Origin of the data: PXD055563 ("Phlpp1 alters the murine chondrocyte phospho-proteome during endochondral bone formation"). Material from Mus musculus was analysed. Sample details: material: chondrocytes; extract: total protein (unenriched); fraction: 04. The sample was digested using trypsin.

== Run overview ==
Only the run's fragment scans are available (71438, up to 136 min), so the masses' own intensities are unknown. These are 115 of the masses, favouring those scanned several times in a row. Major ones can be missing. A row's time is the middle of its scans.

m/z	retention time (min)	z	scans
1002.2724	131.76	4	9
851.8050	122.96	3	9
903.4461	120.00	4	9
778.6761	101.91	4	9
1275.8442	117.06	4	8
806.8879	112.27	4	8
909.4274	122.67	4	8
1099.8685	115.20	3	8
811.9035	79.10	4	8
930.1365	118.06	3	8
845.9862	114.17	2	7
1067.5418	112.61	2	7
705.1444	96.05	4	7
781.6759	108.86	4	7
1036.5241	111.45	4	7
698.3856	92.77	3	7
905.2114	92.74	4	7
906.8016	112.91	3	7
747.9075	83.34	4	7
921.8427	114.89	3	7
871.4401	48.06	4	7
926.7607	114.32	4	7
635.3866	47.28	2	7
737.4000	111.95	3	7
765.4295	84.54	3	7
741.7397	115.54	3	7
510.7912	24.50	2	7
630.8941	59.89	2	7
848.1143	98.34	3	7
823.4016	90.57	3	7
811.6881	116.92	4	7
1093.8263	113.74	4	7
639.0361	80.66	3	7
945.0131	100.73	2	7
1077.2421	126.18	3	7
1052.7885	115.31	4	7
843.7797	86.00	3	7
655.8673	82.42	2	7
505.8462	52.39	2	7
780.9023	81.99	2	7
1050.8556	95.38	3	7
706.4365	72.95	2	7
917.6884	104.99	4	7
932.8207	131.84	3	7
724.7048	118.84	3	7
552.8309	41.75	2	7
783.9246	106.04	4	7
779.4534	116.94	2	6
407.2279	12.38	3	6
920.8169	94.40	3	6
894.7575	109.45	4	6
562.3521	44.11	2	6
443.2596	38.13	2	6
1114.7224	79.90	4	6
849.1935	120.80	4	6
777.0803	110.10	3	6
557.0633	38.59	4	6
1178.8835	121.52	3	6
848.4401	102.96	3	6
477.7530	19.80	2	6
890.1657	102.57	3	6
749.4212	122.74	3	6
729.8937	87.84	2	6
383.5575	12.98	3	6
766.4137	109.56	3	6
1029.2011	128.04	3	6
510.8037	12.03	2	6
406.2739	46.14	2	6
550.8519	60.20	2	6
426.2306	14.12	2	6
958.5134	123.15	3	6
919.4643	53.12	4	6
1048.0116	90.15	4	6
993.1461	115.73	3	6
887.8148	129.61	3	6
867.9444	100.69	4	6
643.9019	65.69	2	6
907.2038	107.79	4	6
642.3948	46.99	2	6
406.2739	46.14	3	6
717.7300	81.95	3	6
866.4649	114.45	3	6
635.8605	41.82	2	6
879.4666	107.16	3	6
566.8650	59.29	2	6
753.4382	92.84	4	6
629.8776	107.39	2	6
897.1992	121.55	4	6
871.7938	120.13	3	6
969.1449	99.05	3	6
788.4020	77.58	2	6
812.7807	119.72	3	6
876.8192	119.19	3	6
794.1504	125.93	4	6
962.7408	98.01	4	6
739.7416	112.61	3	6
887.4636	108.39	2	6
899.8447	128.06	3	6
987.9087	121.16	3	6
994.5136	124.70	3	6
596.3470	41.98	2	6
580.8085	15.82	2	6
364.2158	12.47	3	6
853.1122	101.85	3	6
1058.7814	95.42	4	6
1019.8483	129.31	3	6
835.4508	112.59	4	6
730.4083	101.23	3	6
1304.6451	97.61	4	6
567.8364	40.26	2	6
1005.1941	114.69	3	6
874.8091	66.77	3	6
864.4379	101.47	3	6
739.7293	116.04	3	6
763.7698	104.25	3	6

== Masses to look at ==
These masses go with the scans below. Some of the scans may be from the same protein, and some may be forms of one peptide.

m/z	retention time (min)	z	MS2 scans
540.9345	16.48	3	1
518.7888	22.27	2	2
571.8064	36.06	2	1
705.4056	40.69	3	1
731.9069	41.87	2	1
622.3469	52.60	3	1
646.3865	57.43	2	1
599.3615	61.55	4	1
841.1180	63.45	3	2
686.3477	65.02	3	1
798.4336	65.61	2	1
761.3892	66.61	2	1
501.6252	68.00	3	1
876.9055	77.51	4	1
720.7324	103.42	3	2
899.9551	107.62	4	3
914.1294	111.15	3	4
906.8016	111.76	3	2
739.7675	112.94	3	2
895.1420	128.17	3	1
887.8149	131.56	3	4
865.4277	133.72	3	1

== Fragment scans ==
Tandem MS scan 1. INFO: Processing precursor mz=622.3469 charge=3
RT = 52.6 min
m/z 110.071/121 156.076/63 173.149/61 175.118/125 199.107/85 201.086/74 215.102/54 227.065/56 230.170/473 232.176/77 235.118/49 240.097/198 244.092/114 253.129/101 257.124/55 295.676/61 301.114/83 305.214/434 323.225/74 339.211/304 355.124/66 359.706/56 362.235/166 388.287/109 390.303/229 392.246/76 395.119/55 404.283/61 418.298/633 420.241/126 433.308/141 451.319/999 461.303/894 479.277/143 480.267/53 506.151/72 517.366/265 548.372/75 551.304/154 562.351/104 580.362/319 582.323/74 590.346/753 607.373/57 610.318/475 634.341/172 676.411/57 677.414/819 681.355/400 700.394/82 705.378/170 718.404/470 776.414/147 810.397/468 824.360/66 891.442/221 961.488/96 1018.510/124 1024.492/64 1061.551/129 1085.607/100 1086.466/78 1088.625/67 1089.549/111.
Fragment ions: {"244.092": "QD internal", "257.124": "QQ internal", "301.114": "QDG internal", "305.214": "whole tag", "339.211": "y3 2+", "362.235": "b1", "433.308": "a2", "451.319": "y1", "461.303": "b2", "562.351": "a3", "580.362": "y2", "590.346": "b3", "677.414": "y3", "700.394": "b4-H2O", "718.404": "b4", "961.488": "b6", "1018.510": "b7", "1061.551": "a8", "1089.549": "b8"}
Suggested sequence: (tmtpro)-GVEQQDGAVPEK(tmtpro) (99%)
Protein: Microtubule-associated protein 1A (Map1a, Q9QYR6)

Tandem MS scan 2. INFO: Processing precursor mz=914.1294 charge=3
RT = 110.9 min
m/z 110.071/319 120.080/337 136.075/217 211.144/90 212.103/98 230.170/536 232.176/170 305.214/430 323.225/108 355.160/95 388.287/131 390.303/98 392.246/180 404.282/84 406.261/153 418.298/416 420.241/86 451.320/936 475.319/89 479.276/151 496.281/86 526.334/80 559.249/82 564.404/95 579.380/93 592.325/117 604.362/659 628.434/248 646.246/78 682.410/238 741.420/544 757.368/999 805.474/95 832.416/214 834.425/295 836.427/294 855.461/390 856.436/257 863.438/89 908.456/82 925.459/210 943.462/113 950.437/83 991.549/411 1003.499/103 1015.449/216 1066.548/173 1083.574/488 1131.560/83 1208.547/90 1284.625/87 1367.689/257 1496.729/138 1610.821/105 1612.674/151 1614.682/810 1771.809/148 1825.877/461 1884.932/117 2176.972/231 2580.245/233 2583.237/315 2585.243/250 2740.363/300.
Fragment ions: {"120.080": "imm F", "136.075": "imm Y", "305.214": "whole tag", "392.246": "b1", "451.320": "y1", "479.276": "b2", "564.404": "y2", "757.368": "b4", "856.436": "b5", "908.456": "parent-NH3 3+", "1003.499": "b6", "1131.560": "b7", "1367.689": "y9", "1496.729": "y10", "1771.809": "b12", "1884.932": "y13", "2176.972": "b16", "2740.363": "parent"}
Suggested sequence: (tmtpro)-SSYDVFQLEFNDGAYNIK(tmtpro) with a sodium ion in place of a proton (+21.982 Da) (unlocalised) (90%)
Protein: Fascin (Fscn1, Q61553)

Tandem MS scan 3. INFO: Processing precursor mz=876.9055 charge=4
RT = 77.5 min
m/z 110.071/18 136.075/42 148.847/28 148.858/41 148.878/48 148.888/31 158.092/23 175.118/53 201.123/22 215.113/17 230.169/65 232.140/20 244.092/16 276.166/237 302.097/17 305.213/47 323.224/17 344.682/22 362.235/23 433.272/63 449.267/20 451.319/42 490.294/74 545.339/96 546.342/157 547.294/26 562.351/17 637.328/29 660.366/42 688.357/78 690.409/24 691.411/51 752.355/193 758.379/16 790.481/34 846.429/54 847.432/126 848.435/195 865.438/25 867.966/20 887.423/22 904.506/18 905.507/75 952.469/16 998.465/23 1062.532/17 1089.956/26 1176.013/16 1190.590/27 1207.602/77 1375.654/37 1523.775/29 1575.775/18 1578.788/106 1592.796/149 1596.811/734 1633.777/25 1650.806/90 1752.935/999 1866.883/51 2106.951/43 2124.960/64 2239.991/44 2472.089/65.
Fragment ions: {"158.092": "y1-NH3", "175.118": "y1", "276.166": "y2", "305.213": "whole tag", "433.272": "b1", "490.294": "b2", "547.294": "y4", "637.328": "b3", "688.357": "y11-H2O 2+", "752.355": "b4", "758.379": "y6-NH3", "847.432": "b5-H2O", "865.438": "b5", "887.423": "y7-NH3", "952.469": "b6", "998.465": "y16 2+", "1176.013": "y19-NH3 2+", "1633.777": "y13-NH3", "1650.806": "y13", "1866.883": "y15", "2106.951": "y17-H2O", "2124.960": "y17", "2239.991": "y18"}
Suggested sequence: (tmtpro)-QGM(ox)DLSANQDEETDQETFQLEIDRDTR (99%)
Protein: Fascin (Fscn1, Q61553)
Likely co-fragmented peptide: (tmtpro)-GSIQVDGEDLVTGR (2+, m/z 875.47): y2 232.140, b2 449.267, y5 545.339, b3 562.351, y6 660.366, b4 690.409, y8 846.429, b6 904.506

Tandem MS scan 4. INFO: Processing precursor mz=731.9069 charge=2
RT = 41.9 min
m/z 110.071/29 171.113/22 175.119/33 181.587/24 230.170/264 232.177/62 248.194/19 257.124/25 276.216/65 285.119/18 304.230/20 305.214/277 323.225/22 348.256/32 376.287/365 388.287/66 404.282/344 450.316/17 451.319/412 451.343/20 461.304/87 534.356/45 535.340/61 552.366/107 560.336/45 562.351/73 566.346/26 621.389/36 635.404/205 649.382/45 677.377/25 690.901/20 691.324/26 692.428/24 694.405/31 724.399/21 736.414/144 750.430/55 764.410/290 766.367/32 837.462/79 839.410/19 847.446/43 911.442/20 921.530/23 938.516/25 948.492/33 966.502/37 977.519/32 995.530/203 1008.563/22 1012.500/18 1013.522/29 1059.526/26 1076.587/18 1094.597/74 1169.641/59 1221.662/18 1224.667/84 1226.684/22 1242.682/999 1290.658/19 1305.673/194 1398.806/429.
Fragment ions: {"305.214": "whole tag", "376.287": "a1", "404.282": "b1", "451.319": "y1", "461.304": "b2", "534.356": "a3", "535.340": "y2-NH3", "552.366": "y2", "562.351": "b3", "621.389": "a4", "635.404": "y3-CH4SO", "649.382": "b4", "736.414": "a5", "750.430": "y4-CH4SO", "764.410": "b5", "837.462": "y5-CH4SO", "847.446": "b6-CH4SO", "911.442": "b6", "938.516": "y6-CH4SO", "948.492": "b7-CH4SO", "995.530": "y7-CH4SO", "1012.500": "b7", "1059.526": "y7"}
Suggested sequence: (tmtpro)-VGTSDM(ox)TK(tmtpro) (99%)
Protein: Cation-independent mannose-6-phosphate receptor (Igf2r, Q07113)

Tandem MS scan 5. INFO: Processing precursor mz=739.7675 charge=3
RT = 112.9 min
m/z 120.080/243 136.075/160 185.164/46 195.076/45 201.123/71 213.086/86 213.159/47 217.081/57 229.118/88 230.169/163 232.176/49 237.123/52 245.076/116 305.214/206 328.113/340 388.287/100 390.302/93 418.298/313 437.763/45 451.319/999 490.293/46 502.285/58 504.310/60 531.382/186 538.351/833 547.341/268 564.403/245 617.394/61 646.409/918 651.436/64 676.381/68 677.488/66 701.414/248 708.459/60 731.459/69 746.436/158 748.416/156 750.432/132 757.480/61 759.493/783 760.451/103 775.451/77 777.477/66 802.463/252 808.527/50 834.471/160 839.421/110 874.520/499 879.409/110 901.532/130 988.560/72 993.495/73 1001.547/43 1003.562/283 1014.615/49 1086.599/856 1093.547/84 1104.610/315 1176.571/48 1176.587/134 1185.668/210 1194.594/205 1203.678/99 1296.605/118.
Fragment ions: {"136.075": "imm Y", "185.164": "VI-CO internal", "201.123": "TV internal", "213.159": "VI internal", "217.081": "DE-CO internal", "229.118": "EV internal", "245.076": "DE internal", "305.214": "whole tag", "390.302": "a1", "418.298": "b1", "451.319": "y1", "538.351": "y2", "547.341": "b2", "646.409": "b3", "701.414": "y3", "759.493": "b4", "802.463": "y4", "874.520": "b5", "901.532": "y5", "1003.562": "b6", "1014.615": "y6", "1086.599": "b7-H2O", "1104.610": "b7", "1185.668": "b8-H2O", "1203.678": "b8"}
Suggested sequence: (tmtpro)-LEVIDETVIVTYSK(tmtpro) (99%)
Protein: Cation-independent mannose-6-phosphate receptor (Igf2r, Q07113)

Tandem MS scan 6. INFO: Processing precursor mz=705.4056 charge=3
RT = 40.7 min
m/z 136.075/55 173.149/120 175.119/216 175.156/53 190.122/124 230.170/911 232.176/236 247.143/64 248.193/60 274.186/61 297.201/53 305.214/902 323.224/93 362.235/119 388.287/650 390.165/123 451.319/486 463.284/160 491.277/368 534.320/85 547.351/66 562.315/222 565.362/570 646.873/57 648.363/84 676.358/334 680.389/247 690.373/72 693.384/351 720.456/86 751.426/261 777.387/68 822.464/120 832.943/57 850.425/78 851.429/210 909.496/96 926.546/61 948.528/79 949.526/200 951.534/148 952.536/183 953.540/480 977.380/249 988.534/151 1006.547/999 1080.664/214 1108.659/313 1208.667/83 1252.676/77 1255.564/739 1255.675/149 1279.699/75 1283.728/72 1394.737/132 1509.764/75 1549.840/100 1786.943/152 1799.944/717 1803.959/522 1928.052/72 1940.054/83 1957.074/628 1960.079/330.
Fragment ions: {"305.214": "whole tag", "362.235": "b1", "451.319": "y1", "463.284": "a2", "491.277": "b2", "534.320": "a3", "547.351": "y2-H2O", "562.315": "b3", "565.362": "y2", "646.873": "b7 2+", "648.363": "a4", "676.358": "b4", "680.389": "y3", "751.426": "y4", "822.464": "y5", "909.496": "y6", "988.534": "y7-H2O", "1006.547": "y7", "1080.664": "a5", "1108.659": "b5", "1549.840": "b10"}
Suggested sequence: (tmtpro)-GEANK(tmtpro)PSAADNK(tmtpro) (99%)
Protein: Microtubule-associated protein 6 (Map6, Q7TSJ2)

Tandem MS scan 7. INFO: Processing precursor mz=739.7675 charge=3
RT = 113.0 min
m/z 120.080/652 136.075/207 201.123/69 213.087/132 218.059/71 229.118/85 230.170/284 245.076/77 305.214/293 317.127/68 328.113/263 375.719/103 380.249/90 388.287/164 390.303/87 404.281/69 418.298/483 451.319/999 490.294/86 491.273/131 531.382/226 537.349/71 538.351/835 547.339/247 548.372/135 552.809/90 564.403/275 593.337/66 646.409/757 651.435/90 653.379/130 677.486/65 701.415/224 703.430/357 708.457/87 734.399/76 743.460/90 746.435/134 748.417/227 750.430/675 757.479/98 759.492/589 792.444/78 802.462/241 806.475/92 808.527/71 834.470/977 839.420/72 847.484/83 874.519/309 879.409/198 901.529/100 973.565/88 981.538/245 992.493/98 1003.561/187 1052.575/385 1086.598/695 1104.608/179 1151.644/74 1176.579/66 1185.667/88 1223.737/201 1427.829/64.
The same precursor as scan 5 and at about the same time. Recurring here: scan 5's b5, b6, b7, y1, y2, y3, y4 and y5.
Fragment ions: {"136.075": "imm Y", "201.123": "TV internal", "229.118": "EV internal", "245.076": "DE internal", "305.214": "whole tag", "390.303": "a1", "418.298": "b1", "451.319": "y1", "538.351": "y2", "547.339": "b2", "646.409": "b3", "701.415": "y3", "759.492": "b4", "802.462": "y4", "874.519": "b5", "901.529": "y5", "1003.561": "b6", "1086.598": "b7-H2O", "1104.608": "b7", "1185.667": "b8-H2O"}
Suggested sequence: (tmtpro)-LEVIDETVIVTYSK(tmtpro) (99%)
Protein: Cation-independent mannose-6-phosphate receptor (Igf2r, Q07113)

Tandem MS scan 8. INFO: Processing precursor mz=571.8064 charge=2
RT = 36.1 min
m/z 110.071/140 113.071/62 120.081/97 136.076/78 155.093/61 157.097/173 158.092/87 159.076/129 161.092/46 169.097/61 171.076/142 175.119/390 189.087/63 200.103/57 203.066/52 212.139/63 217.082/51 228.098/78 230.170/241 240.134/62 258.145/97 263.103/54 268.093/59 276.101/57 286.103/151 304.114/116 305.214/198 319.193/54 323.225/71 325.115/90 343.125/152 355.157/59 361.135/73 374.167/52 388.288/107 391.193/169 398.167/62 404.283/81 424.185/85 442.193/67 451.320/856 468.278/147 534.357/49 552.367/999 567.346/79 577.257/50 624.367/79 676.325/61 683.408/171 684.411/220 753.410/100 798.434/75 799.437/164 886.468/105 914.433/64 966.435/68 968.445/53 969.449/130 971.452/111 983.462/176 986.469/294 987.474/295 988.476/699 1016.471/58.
Fragment ions: {"157.097": "b2", "240.134": "b3-H2O", "258.145": "b3", "286.103": "TSD-H2O internal", "304.114": "TSD internal", "305.214": "whole tag", "361.135": "GTSD internal", "442.193": "b5-H2O", "451.320": "y1", "534.357": "y2-H2O", "552.367": "y2", "683.408": "y3", "798.434": "y4"}
Suggested sequence: VGTSDMTK(tmtpro) (99%)
Protein: Cation-independent mannose-6-phosphate receptor (Igf2r, Q07113)

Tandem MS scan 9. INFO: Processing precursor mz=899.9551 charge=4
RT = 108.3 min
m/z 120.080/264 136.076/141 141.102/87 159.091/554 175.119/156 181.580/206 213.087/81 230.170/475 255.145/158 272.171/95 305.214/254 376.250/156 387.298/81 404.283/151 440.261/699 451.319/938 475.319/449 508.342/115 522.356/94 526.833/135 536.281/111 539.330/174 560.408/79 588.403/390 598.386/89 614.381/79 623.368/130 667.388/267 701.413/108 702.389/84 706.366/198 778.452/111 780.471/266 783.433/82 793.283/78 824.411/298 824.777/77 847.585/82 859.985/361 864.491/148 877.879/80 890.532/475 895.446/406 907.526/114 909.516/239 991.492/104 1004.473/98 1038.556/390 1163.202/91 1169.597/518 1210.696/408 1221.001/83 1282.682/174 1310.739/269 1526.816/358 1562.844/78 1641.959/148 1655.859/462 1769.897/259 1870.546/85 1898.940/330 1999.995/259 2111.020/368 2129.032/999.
Fragment ions: {"159.091": "imm W", "175.119": "y1", "255.145": "y2-NH3", "272.171": "y2", "305.214": "whole tag", "404.283": "b1", "440.261": "y4", "526.833": "b4 2+", "539.330": "y5", "667.388": "y6", "780.471": "y7", "895.446": "parent-H2O 4+", "909.516": "y8", "991.492": "b12-H2O 2+", "1038.556": "y9", "1169.597": "y10", "1282.682": "y11", "1310.739": "b6", "1526.816": "b8", "1655.859": "b9", "1769.897": "b10", "1898.940": "b11", "1999.995": "b12", "2111.020": "b13-H2O", "2129.032": "b13"}
Suggested sequence: (tmtpro)-VSK(tmtpro)EEETDENETEWLMEEIQVPAPR (99%)
Protein: Cation-independent mannose-6-phosphate receptor (Igf2r, Q07113)

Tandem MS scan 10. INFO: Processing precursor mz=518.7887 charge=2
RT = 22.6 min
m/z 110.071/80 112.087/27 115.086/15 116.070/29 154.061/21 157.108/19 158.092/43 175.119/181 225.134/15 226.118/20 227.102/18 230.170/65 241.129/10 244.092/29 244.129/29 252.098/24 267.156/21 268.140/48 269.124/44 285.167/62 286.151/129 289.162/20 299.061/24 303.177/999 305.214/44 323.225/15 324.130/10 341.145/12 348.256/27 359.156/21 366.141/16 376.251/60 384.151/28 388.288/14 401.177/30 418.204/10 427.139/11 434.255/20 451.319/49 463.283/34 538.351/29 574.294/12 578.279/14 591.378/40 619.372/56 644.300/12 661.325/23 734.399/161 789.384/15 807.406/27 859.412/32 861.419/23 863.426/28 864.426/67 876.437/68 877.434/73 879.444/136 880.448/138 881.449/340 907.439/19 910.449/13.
Fragment ions: {"112.087": "imm R-NH3", "157.108": "y1-H2O", "158.092": "y1-NH3", "175.119": "y1", "226.118": "SGV-H2O internal", "244.092": "DQ internal", "244.129": "SGV internal", "285.167": "y2-H2O", "286.151": "y2-NH3", "303.177": "y2", "305.214": "whole tag", "348.256": "a1", "359.156": "SGVD internal", "376.251": "b1", "401.177": "y3-NH3", "418.204": "y3", "463.283": "b2", "574.294": "y5", "591.378": "a4", "619.372": "b4", "644.300": "y6-NH3", "661.325": "y6", "734.399": "b5"}
Suggested sequence: (tmtpro)-ASGVDQR (95%)
Protein: Microtubule-associated protein 6 (Map6, Q7TSJ2)

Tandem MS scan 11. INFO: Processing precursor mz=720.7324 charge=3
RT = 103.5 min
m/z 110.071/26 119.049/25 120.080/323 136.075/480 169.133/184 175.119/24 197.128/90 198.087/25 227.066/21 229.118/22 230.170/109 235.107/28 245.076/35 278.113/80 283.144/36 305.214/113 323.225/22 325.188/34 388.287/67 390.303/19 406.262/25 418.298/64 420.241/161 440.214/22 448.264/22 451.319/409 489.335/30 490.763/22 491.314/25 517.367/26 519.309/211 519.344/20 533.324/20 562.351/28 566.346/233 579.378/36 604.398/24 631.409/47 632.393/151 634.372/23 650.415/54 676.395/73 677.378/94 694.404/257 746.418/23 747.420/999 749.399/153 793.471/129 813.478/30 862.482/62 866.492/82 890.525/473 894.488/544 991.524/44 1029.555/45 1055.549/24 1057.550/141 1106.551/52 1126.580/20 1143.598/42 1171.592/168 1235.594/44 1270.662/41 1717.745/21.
Fragment ions: {"120.080": "imm F", "136.075": "imm Y", "169.133": "VP-CO internal", "197.128": "VP internal", "229.118": "LD internal", "278.113": "YN internal", "305.214": "whole tag", "325.188": "PVQ internal", "420.241": "b1", "440.214": "PVQD internal", "451.319": "y1", "491.314": "a2", "519.309": "b2", "566.346": "y2", "604.398": "a3", "632.393": "b3", "676.395": "y3-H2O", "677.378": "y3-NH3", "694.404": "y3", "747.420": "b4", "793.471": "y4", "866.492": "a5", "890.525": "y5", "894.488": "b5", "1029.555": "a6", "1057.550": "b6", "1143.598": "a7", "1171.592": "b7", "1270.662": "b8"}
Suggested sequence: (tmtpro)-DVLDFYNVPVQDK(tmtpro) (99%)
Protein: Large ribosomal subunit protein mL50 (Mrpl50, Q8VDT9)

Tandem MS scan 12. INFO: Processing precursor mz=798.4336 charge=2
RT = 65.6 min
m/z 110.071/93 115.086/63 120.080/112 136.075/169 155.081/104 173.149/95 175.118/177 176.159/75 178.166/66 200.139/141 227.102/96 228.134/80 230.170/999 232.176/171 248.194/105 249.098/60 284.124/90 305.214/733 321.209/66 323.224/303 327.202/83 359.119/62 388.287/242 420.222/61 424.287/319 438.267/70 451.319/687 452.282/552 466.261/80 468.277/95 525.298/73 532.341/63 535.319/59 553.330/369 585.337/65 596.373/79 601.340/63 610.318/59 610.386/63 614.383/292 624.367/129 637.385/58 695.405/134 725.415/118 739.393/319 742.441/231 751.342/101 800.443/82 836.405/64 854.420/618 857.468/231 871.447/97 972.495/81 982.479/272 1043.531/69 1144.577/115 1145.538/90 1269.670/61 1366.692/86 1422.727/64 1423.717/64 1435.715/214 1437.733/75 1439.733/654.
Fragment ions: {"120.080": "imm F", "136.075": "imm Y", "305.214": "whole tag", "359.119": "DDQ internal", "424.287": "a1", "451.319": "y1", "452.282": "b1", "535.319": "b2-H2O", "553.330": "b2", "596.373": "a3", "614.383": "y2", "624.367": "b3", "725.415": "y3-NH3", "739.393": "b4", "742.441": "y3", "836.405": "b5-H2O", "854.420": "b5", "857.468": "y4", "972.495": "y5", "982.479": "b6", "1043.531": "y6", "1144.577": "y7", "1145.538": "b7"}
Suggested sequence: (tmtpro)-FTADDQYK(tmtpro) (99%)
Protein: Neuroblastoma amplified sequence (Nbas, E9Q411)

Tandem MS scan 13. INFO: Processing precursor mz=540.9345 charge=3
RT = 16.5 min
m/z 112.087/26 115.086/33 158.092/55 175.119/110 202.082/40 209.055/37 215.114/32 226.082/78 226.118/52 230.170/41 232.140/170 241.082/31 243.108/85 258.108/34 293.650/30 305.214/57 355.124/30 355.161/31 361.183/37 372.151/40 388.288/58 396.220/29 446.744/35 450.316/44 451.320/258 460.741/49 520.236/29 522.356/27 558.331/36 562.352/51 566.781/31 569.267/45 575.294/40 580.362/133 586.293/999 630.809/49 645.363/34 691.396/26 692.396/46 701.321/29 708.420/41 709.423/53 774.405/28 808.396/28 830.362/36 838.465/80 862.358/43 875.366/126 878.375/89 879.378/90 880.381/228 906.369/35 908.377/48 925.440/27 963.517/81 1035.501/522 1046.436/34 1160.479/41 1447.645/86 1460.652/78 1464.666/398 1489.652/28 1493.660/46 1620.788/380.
Fragment ions: {"112.087": "imm R-NH3", "158.092": "y1-NH3", "175.119": "y1", "202.082": "NS internal", "215.114": "y2-NH3", "226.118": "PQ internal", "232.140": "y2", "258.108": "QE internal", "293.650": "y5 2+", "305.214": "whole tag", "355.161": "PQE internal", "361.183": "y3", "396.220": "b4 2+", "460.741": "b5 2+", "558.331": "b2-NH3", "566.781": "b7 2+", "569.267": "y5-NH3", "586.293": "y5", "630.809": "b8 2+", "645.363": "b3-NH3", "701.321": "y6", "774.405": "b4-NH3", "830.362": "y7", "1035.501": "b6", "1046.436": "y9", "1160.479": "y10", "1620.788": "parent"}
Suggested sequence: (tmtpro)-RNSEEDPQEGR (99%)
Protein: Neuroblastoma amplified sequence (Nbas, E9Q411)

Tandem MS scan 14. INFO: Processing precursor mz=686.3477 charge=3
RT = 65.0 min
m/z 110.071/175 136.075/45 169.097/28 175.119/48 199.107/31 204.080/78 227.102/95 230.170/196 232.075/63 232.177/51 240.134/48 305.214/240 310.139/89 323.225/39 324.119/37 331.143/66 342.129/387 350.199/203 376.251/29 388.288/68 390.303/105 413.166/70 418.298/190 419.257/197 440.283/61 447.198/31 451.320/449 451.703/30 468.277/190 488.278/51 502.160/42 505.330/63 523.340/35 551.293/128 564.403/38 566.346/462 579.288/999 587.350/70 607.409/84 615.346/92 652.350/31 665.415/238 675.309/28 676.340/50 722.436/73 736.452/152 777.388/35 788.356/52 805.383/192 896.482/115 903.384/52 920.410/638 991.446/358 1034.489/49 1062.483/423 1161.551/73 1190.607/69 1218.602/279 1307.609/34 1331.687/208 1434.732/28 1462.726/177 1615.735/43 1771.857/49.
Fragment ions: {"199.107": "PE-CO internal", "204.080": "C(cam)A-CO internal", "227.102": "PE internal", "232.075": "C(cam)A internal", "305.214": "whole tag", "324.119": "PED-H2O internal", "331.143": "AVC(cam) internal", "342.129": "PED internal", "413.166": "PEDA internal", "419.257": "b1", "451.320": "y1", "502.160": "C(cam)PED internal", "551.293": "a2", "566.346": "y2", "579.288": "b2", "665.415": "y3", "676.340": "b3", "736.452": "y4", "777.388": "a4", "788.356": "b4-NH3", "805.383": "b4", "896.482": "y5", "903.384": "b5-NH3", "920.410": "b5", "991.446": "b6", "1034.489": "a7", "1062.483": "b7", "1161.551": "b8"}
Suggested sequence: (tmtpro)-NC(cam)PEDAAVC(cam)AVDK(tmtpro) (99%)
Protein: Cation-independent mannose-6-phosphate receptor (Igf2r, Q07113)

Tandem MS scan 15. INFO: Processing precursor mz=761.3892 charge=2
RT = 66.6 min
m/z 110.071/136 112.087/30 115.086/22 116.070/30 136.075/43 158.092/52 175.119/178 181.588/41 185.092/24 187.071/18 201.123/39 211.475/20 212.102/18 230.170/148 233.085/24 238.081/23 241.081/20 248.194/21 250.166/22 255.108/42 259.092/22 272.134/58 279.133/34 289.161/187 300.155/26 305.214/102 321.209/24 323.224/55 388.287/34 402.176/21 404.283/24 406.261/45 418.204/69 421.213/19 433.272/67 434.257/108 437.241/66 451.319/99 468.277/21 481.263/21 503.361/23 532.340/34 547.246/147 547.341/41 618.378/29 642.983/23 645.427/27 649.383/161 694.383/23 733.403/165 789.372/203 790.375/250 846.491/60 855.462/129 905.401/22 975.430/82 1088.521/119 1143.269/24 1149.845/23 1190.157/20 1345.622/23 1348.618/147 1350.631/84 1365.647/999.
Fragment ions: {"112.087": "imm R-NH3", "158.092": "y1-NH3", "175.119": "y1", "272.134": "y2-NH3", "289.161": "y2", "300.155": "LAD internal", "305.214": "whole tag", "406.261": "a1", "418.204": "y3", "434.257": "b1", "547.246": "y4", "547.341": "b2", "618.378": "b3", "733.403": "b4", "789.372": "y6", "846.491": "b5", "975.430": "y8", "1088.521": "y9"}
Suggested sequence: (tmtpro)-ELADLEEENR (99%)
Protein: Cytospin-B (Specc1, Q5SXY1)

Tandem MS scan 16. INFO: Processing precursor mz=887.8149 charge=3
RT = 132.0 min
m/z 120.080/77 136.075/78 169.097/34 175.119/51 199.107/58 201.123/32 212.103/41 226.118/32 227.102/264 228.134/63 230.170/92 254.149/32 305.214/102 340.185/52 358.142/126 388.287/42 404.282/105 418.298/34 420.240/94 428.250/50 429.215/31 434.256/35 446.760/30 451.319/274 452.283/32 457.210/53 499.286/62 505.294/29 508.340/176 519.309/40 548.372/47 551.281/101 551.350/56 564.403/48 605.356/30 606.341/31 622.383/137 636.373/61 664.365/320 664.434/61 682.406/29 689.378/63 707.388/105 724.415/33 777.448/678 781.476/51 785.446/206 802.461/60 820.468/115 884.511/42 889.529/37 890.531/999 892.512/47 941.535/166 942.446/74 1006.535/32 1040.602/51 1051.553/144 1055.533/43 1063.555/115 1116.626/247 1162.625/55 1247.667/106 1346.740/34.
Fragment ions: {"136.075": "imm Y", "199.107": "PE-CO internal", "227.102": "PE internal", "305.214": "whole tag", "340.185": "LPE internal", "358.142": "PEM internal", "420.240": "b1", "451.319": "y1", "457.210": "PEMV internal", "508.340": "y2", "551.281": "b2", "605.356": "y3-NH3", "622.383": "y3", "636.373": "a3", "664.365": "b3", "777.448": "b4", "785.446": "y4", "884.511": "y5", "890.531": "b5", "941.535": "y6", "1040.602": "y7", "1116.626": "b7", "1247.667": "b8", "1346.740": "b9"}
Suggested sequence: (tmtpro)-DMIILPEMVGSMVGVYNGK(tmtpro) (99%)
Protein: Small ribosomal subunit protein uS19 (Rps15, P62843)

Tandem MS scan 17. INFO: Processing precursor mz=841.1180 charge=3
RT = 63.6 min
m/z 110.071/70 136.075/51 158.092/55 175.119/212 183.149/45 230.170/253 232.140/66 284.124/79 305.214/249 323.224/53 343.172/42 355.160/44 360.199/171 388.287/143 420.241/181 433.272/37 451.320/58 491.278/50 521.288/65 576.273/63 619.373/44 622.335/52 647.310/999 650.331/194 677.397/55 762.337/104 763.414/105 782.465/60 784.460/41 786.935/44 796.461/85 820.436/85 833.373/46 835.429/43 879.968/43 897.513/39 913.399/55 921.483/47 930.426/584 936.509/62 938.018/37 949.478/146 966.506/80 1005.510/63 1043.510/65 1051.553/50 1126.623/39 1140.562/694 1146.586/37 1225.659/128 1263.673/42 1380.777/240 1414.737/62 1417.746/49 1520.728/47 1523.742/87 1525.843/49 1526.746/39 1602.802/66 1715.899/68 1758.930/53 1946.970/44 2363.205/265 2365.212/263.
Fragment ions: {"158.092": "y1-NH3", "175.119": "y1", "232.140": "y2", "284.124": "PAD internal", "305.214": "whole tag", "343.172": "y3-NH3", "355.160": "PADA internal", "360.199": "y3", "420.241": "b1", "521.288": "b2", "576.273": "y5", "619.373": "GEK(tmtpro) internal", "622.335": "a3", "647.310": "y6", "650.331": "b3", "762.337": "y7", "763.414": "b4", "786.935": "y12 2+", "796.461": "b9 2+", "820.436": "b5", "833.373": "y8", "879.968": "y14 2+", "913.399": "y9-NH3", "921.483": "a6", "930.426": "y9", "936.509": "y15 2+", "938.018": "b12 2+", "949.478": "b6", "1043.510": "y10", "1051.553": "y17 2+", "1140.562": "y11", "1758.930": "y14"}
Suggested sequence: (tmtpro)-DTELGEK(tmtpro)PLPADASEQGR (99%)
Protein: Microtubule-associated protein 1A (Map1a, Q9QYR6)

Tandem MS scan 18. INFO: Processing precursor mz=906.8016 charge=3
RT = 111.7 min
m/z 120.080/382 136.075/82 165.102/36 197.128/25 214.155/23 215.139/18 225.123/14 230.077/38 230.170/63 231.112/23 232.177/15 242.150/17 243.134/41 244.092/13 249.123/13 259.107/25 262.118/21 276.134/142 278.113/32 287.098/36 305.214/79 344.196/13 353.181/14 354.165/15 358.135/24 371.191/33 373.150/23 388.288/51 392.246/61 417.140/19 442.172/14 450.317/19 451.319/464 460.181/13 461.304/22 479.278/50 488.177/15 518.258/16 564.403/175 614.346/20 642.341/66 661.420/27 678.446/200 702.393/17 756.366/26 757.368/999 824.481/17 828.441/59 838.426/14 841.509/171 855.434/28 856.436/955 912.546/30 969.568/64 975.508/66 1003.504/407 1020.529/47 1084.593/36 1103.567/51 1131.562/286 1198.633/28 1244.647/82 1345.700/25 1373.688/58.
Relative to scan 2, this peptide measures about 21.98 Da lighter. The peaks in common include that scan's b1, b2, b4, b5, b6, b7, y1 and y2. Shifted by that mass: that scan's y9 to 1345.700.
Fragment ions: {"120.080": "imm F", "136.075": "imm Y", "214.155": "QL-CO internal", "215.139": "LE-CO internal", "225.123": "LE-H2O internal", "230.077": "ND internal", "242.150": "QL internal", "243.134": "LE internal", "244.092": "DGA internal", "262.118": "FN internal", "276.134": "FQ internal", "278.113": "YN internal", "287.098": "NDG internal", "305.214": "whole tag", "353.181": "QLE-H2O internal", "358.135": "NDGA internal", "371.191": "QLE internal", "392.246": "b1", "451.319": "y1", "479.278": "b2", "518.258": "FQLE internal", "564.403": "y2", "614.346": "a3", "642.341": "b3", "661.420": "y3-NH3", "678.446": "y3", "757.368": "b4", "824.481": "y4-NH3", "828.441": "a5", "838.426": "b5-H2O", "841.509": "y4", "856.436": "b5", "912.546": "y5", "969.568": "y6", "975.508": "a6", "1003.504": "b6", "1084.593": "y7", "1103.567": "a7", "1131.562": "b7", "1198.633": "y8", "1244.647": "b8", "1345.700": "y9", "1373.688": "b9"}
Suggested sequence: (tmtpro)-SSYDVFQLEFNDGAYNIK(tmtpro) (99%)
Protein: Fascin (Fscn1, Q61553)

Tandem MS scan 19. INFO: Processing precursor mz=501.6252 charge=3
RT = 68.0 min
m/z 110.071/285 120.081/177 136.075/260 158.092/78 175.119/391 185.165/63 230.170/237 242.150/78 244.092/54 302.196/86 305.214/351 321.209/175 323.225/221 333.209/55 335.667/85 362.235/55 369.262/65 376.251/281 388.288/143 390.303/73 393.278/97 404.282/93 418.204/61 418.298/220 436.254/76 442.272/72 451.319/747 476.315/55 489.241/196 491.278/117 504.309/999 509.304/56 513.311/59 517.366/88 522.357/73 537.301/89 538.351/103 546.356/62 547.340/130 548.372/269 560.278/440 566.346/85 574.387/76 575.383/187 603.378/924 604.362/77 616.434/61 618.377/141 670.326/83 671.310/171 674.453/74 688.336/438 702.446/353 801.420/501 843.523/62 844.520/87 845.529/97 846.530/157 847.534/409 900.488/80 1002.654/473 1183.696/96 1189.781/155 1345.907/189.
Fragment ions: {"158.092": "y1-NH3", "175.119": "y1", "242.150": "LQ internal", "244.092": "NE internal", "305.214": "whole tag", "335.667": "y6-H2O 2+", "376.251": "b1", "418.204": "y3", "476.315": "a2", "489.241": "y4", "491.278": "y9-H2O 2+", "504.309": "b2", "560.278": "y5", "575.383": "a3", "603.378": "b3", "670.326": "y6-H2O", "671.310": "y6-NH3", "674.453": "a4", "688.336": "y6", "702.446": "b4", "801.420": "y7", "900.488": "y8"}
Suggested sequence: (tmtpro)-AQVVLQAANER (99%)
Protein: Fascin (Fscn1, Q61553)

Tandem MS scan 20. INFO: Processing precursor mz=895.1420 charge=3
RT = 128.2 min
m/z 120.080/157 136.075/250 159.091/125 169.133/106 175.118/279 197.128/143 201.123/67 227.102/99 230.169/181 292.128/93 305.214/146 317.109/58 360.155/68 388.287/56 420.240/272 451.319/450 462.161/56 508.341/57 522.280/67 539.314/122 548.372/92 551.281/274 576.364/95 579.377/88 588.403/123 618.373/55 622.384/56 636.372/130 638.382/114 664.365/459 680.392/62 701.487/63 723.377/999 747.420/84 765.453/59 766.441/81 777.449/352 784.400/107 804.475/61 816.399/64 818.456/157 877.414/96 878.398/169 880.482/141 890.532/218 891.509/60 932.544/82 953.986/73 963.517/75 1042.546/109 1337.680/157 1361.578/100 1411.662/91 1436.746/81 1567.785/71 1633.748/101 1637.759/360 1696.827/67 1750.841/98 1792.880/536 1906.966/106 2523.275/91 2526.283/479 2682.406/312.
Fragment ions: no ion series assigned
Suggested sequence: none found

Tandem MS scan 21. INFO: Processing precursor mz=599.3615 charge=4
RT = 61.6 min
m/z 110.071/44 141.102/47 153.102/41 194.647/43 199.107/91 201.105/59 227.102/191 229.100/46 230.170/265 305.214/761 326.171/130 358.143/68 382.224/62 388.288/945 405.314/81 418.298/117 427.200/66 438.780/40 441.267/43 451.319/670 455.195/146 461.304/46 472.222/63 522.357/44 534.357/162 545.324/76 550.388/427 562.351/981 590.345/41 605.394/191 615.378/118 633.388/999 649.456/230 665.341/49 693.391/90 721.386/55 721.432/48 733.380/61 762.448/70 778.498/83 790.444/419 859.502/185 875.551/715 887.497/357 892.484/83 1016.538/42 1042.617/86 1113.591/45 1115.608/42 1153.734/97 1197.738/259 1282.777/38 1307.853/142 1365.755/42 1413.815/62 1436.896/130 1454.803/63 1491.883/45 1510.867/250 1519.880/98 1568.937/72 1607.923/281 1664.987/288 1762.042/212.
Fragment ions: {"199.107": "PE-CO internal", "201.105": "PM-CO internal", "227.102": "PE internal", "229.100": "PM internal", "305.214": "whole tag", "326.171": "PEV internal", "358.143": "PME internal", "405.314": "a1", "441.267": "y10 4+", "451.319": "y1", "455.195": "PPME internal", "534.357": "a2", "545.324": "b2-NH3", "550.388": "y2", "562.351": "b2", "605.394": "a3", "615.378": "b3-H2O", "633.388": "b3", "649.456": "y3", "693.391": "MEK(tmtpro) internal", "778.498": "y4", "790.444": "PMEK(tmtpro) internal", "875.551": "y5", "887.497": "PPMEK(tmtpro) internal", "1016.538": "PMEK(tmtpro)PE internal", "1307.853": "y6", "1436.896": "y7", "1491.883": "a8", "1519.880": "b8", "1664.987": "y9", "1762.042": "y10"}
Suggested sequence: (tmtpro)-KEAPPMEK(tmtpro)PEVVK(tmtpro) (85%); else K(tmtpro)EAPPMEK(tmtpro)PEVVK(tmtpro) (15%)
Protein: Small ribosomal subunit protein uS19 (Rps15, P62843)

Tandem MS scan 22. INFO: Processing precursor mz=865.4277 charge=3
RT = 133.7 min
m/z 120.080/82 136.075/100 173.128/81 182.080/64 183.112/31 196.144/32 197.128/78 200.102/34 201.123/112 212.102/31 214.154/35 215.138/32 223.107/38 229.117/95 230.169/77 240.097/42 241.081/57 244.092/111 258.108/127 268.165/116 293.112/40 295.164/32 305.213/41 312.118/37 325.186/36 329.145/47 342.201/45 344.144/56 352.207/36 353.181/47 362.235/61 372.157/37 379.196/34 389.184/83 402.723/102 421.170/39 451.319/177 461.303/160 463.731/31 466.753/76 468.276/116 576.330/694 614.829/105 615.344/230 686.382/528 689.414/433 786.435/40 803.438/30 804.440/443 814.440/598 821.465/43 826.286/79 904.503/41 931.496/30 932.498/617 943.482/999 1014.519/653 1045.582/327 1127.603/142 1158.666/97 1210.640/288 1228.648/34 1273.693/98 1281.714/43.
Fragment ions: {"136.075": "imm Y", "182.080": "y1", "295.164": "y2", "305.213": "whole tag", "342.201": "LLD internal", "344.144": "DLD internal", "362.235": "b1", "421.170": "YEQ internal", "461.303": "b2", "576.330": "b3", "689.414": "b4", "786.435": "b5-H2O", "804.440": "b5", "904.503": "a6", "932.498": "b6", "1045.582": "b7", "1158.666": "b8", "1273.693": "b9"}
Suggested sequence: (tmtpro)-GVDLDQLLDM(ox)SYEQLMQLY (50%); else (tmtpro)-GVDLDQLLDMSYEQLM(ox)QLY (50%)
Protein: Small ribosomal subunit protein uS19 (Rps15, P62843)

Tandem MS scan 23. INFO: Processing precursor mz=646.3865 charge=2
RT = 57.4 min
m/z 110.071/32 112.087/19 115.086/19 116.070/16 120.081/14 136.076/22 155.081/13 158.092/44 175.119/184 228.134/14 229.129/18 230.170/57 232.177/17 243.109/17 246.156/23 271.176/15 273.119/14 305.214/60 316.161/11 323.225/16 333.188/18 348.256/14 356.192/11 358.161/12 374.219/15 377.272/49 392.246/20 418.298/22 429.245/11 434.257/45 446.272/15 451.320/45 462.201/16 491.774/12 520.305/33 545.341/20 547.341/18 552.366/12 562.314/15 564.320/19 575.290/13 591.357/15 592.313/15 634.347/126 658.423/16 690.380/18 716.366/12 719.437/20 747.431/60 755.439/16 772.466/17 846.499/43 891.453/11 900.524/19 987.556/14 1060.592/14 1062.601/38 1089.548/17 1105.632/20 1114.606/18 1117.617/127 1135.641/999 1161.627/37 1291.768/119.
Fragment ions: {"112.087": "imm R-NH3", "158.092": "y1-NH3", "175.119": "y1", "229.129": "y2-NH3", "246.156": "y2", "305.214": "whole tag", "316.161": "y3-NH3", "333.188": "y3", "356.192": "QNI internal", "392.246": "b1", "429.245": "y4-NH3", "446.272": "y4", "520.305": "b2", "545.341": "y5", "634.347": "b3", "658.423": "y6", "719.437": "a4", "747.431": "b4", "755.439": "y7-NH3", "772.466": "y7", "846.499": "b5", "900.524": "y8", "1291.768": "parent"}
Suggested sequence: (tmtpro)-SQNIVLSAR (99%)
Protein: Neuroblastoma amplified sequence (Nbas, E9Q411)

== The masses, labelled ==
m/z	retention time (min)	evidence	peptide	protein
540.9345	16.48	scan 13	(tmtpro)-RNSEEDPQEGR	Nbas
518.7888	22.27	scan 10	(tmtpro)-ASGVDQR	Map6
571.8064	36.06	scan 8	VGTSDMTK(tmtpro)	Igf2r
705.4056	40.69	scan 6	(tmtpro)-GEANK(tmtpro)PSAADNK(tmtpro)	Map6
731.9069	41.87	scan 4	(tmtpro)-VGTSDM(ox)TK(tmtpro)	Igf2r
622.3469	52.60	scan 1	(tmtpro)-GVEQQDGAVPEK(tmtpro)	Map1a
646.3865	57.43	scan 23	(tmtpro)-SQNIVLSAR	Nbas
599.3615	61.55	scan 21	(tmtpro)-KEAPPMEK(tmtpro)PEVVK(tmtpro) (site uncertain)	Rps15
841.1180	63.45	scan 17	(tmtpro)-DTELGEK(tmtpro)PLPADASEQGR	Map1a
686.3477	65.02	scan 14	(tmtpro)-NC(cam)PEDAAVC(cam)AVDK(tmtpro)	Igf2r
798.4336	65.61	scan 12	(tmtpro)-FTADDQYK(tmtpro)	Nbas
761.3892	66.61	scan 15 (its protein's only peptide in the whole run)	(tmtpro)-ELADLEEENR	Specc1 (rests on one peptide)
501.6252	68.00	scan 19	(tmtpro)-AQVVLQAANER	Fscn1
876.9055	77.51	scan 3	(tmtpro)-QGM(ox)DLSANQDEETDQETFQLEIDRDTR	Fscn1
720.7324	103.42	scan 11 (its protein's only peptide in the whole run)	(tmtpro)-DVLDFYNVPVQDK(tmtpro)	Mrpl50 (rests on one peptide)
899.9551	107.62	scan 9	(tmtpro)-VSK(tmtpro)EEETDENETEWLMEEIQVPAPR	Igf2r
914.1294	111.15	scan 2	(tmtpro)-SSYDVFQLEFNDGAYNIK(tmtpro), carrying a sodium ion in place of a proton (+21.982 Da) at an undetermined site	Fscn1
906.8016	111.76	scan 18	(tmtpro)-SSYDVFQLEFNDGAYNIK(tmtpro)	Fscn1
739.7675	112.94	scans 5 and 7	(tmtpro)-LEVIDETVIVTYSK(tmtpro)	Igf2r
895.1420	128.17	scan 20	unknown	-
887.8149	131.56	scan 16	(tmtpro)-DMIILPEMVGSMVGVYNGK(tmtpro)	Rps15
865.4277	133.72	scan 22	(tmtpro)-GVDLDQLLDM(ox)SYEQLMQLY (site uncertain)	Rps15

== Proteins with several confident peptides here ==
- Scans 1 and 17: 2 peptides of Microtubule-associated protein 1A (Map1a, Q9QYR6). These scans cover residues 551-568 and 1586-1597 of its 2776 residues.
- Scans 2, 3, 18 and 19: 3 peptides of Fascin (Fscn1, Q61553). These scans cover residues 261-271, 277-303 and 409-426 of its 493 residues.
- Scans 4, 5, 7, 8, 9 and 14: 4 peptides of Cation-independent mannose-6-phosphate receptor (Igf2r, Q07113). These scans cover residues 524-536, 2058-2071, 2200-2207 and 2346-2370 of its 2483 residues.
- Scans 6 and 10: 2 peptides of Microtubule-associated protein 6 (Map6, Q7TSJ2). These scans cover residues 227-233 and 471-482 of its 906 residues.
- Scans 12, 13 and 23: 3 peptides of Neuroblastoma amplified sequence (Nbas, E9Q411). These scans cover residues 721-729, 1645-1652 and 1920-1930 of its 2356 residues.
- Scans 16, 21 and 22: 3 peptides of Small ribosomal subunit protein uS19 (Rps15, P62843). These scans cover residues 19-37, 65-77 and 82-100 of its 145 residues.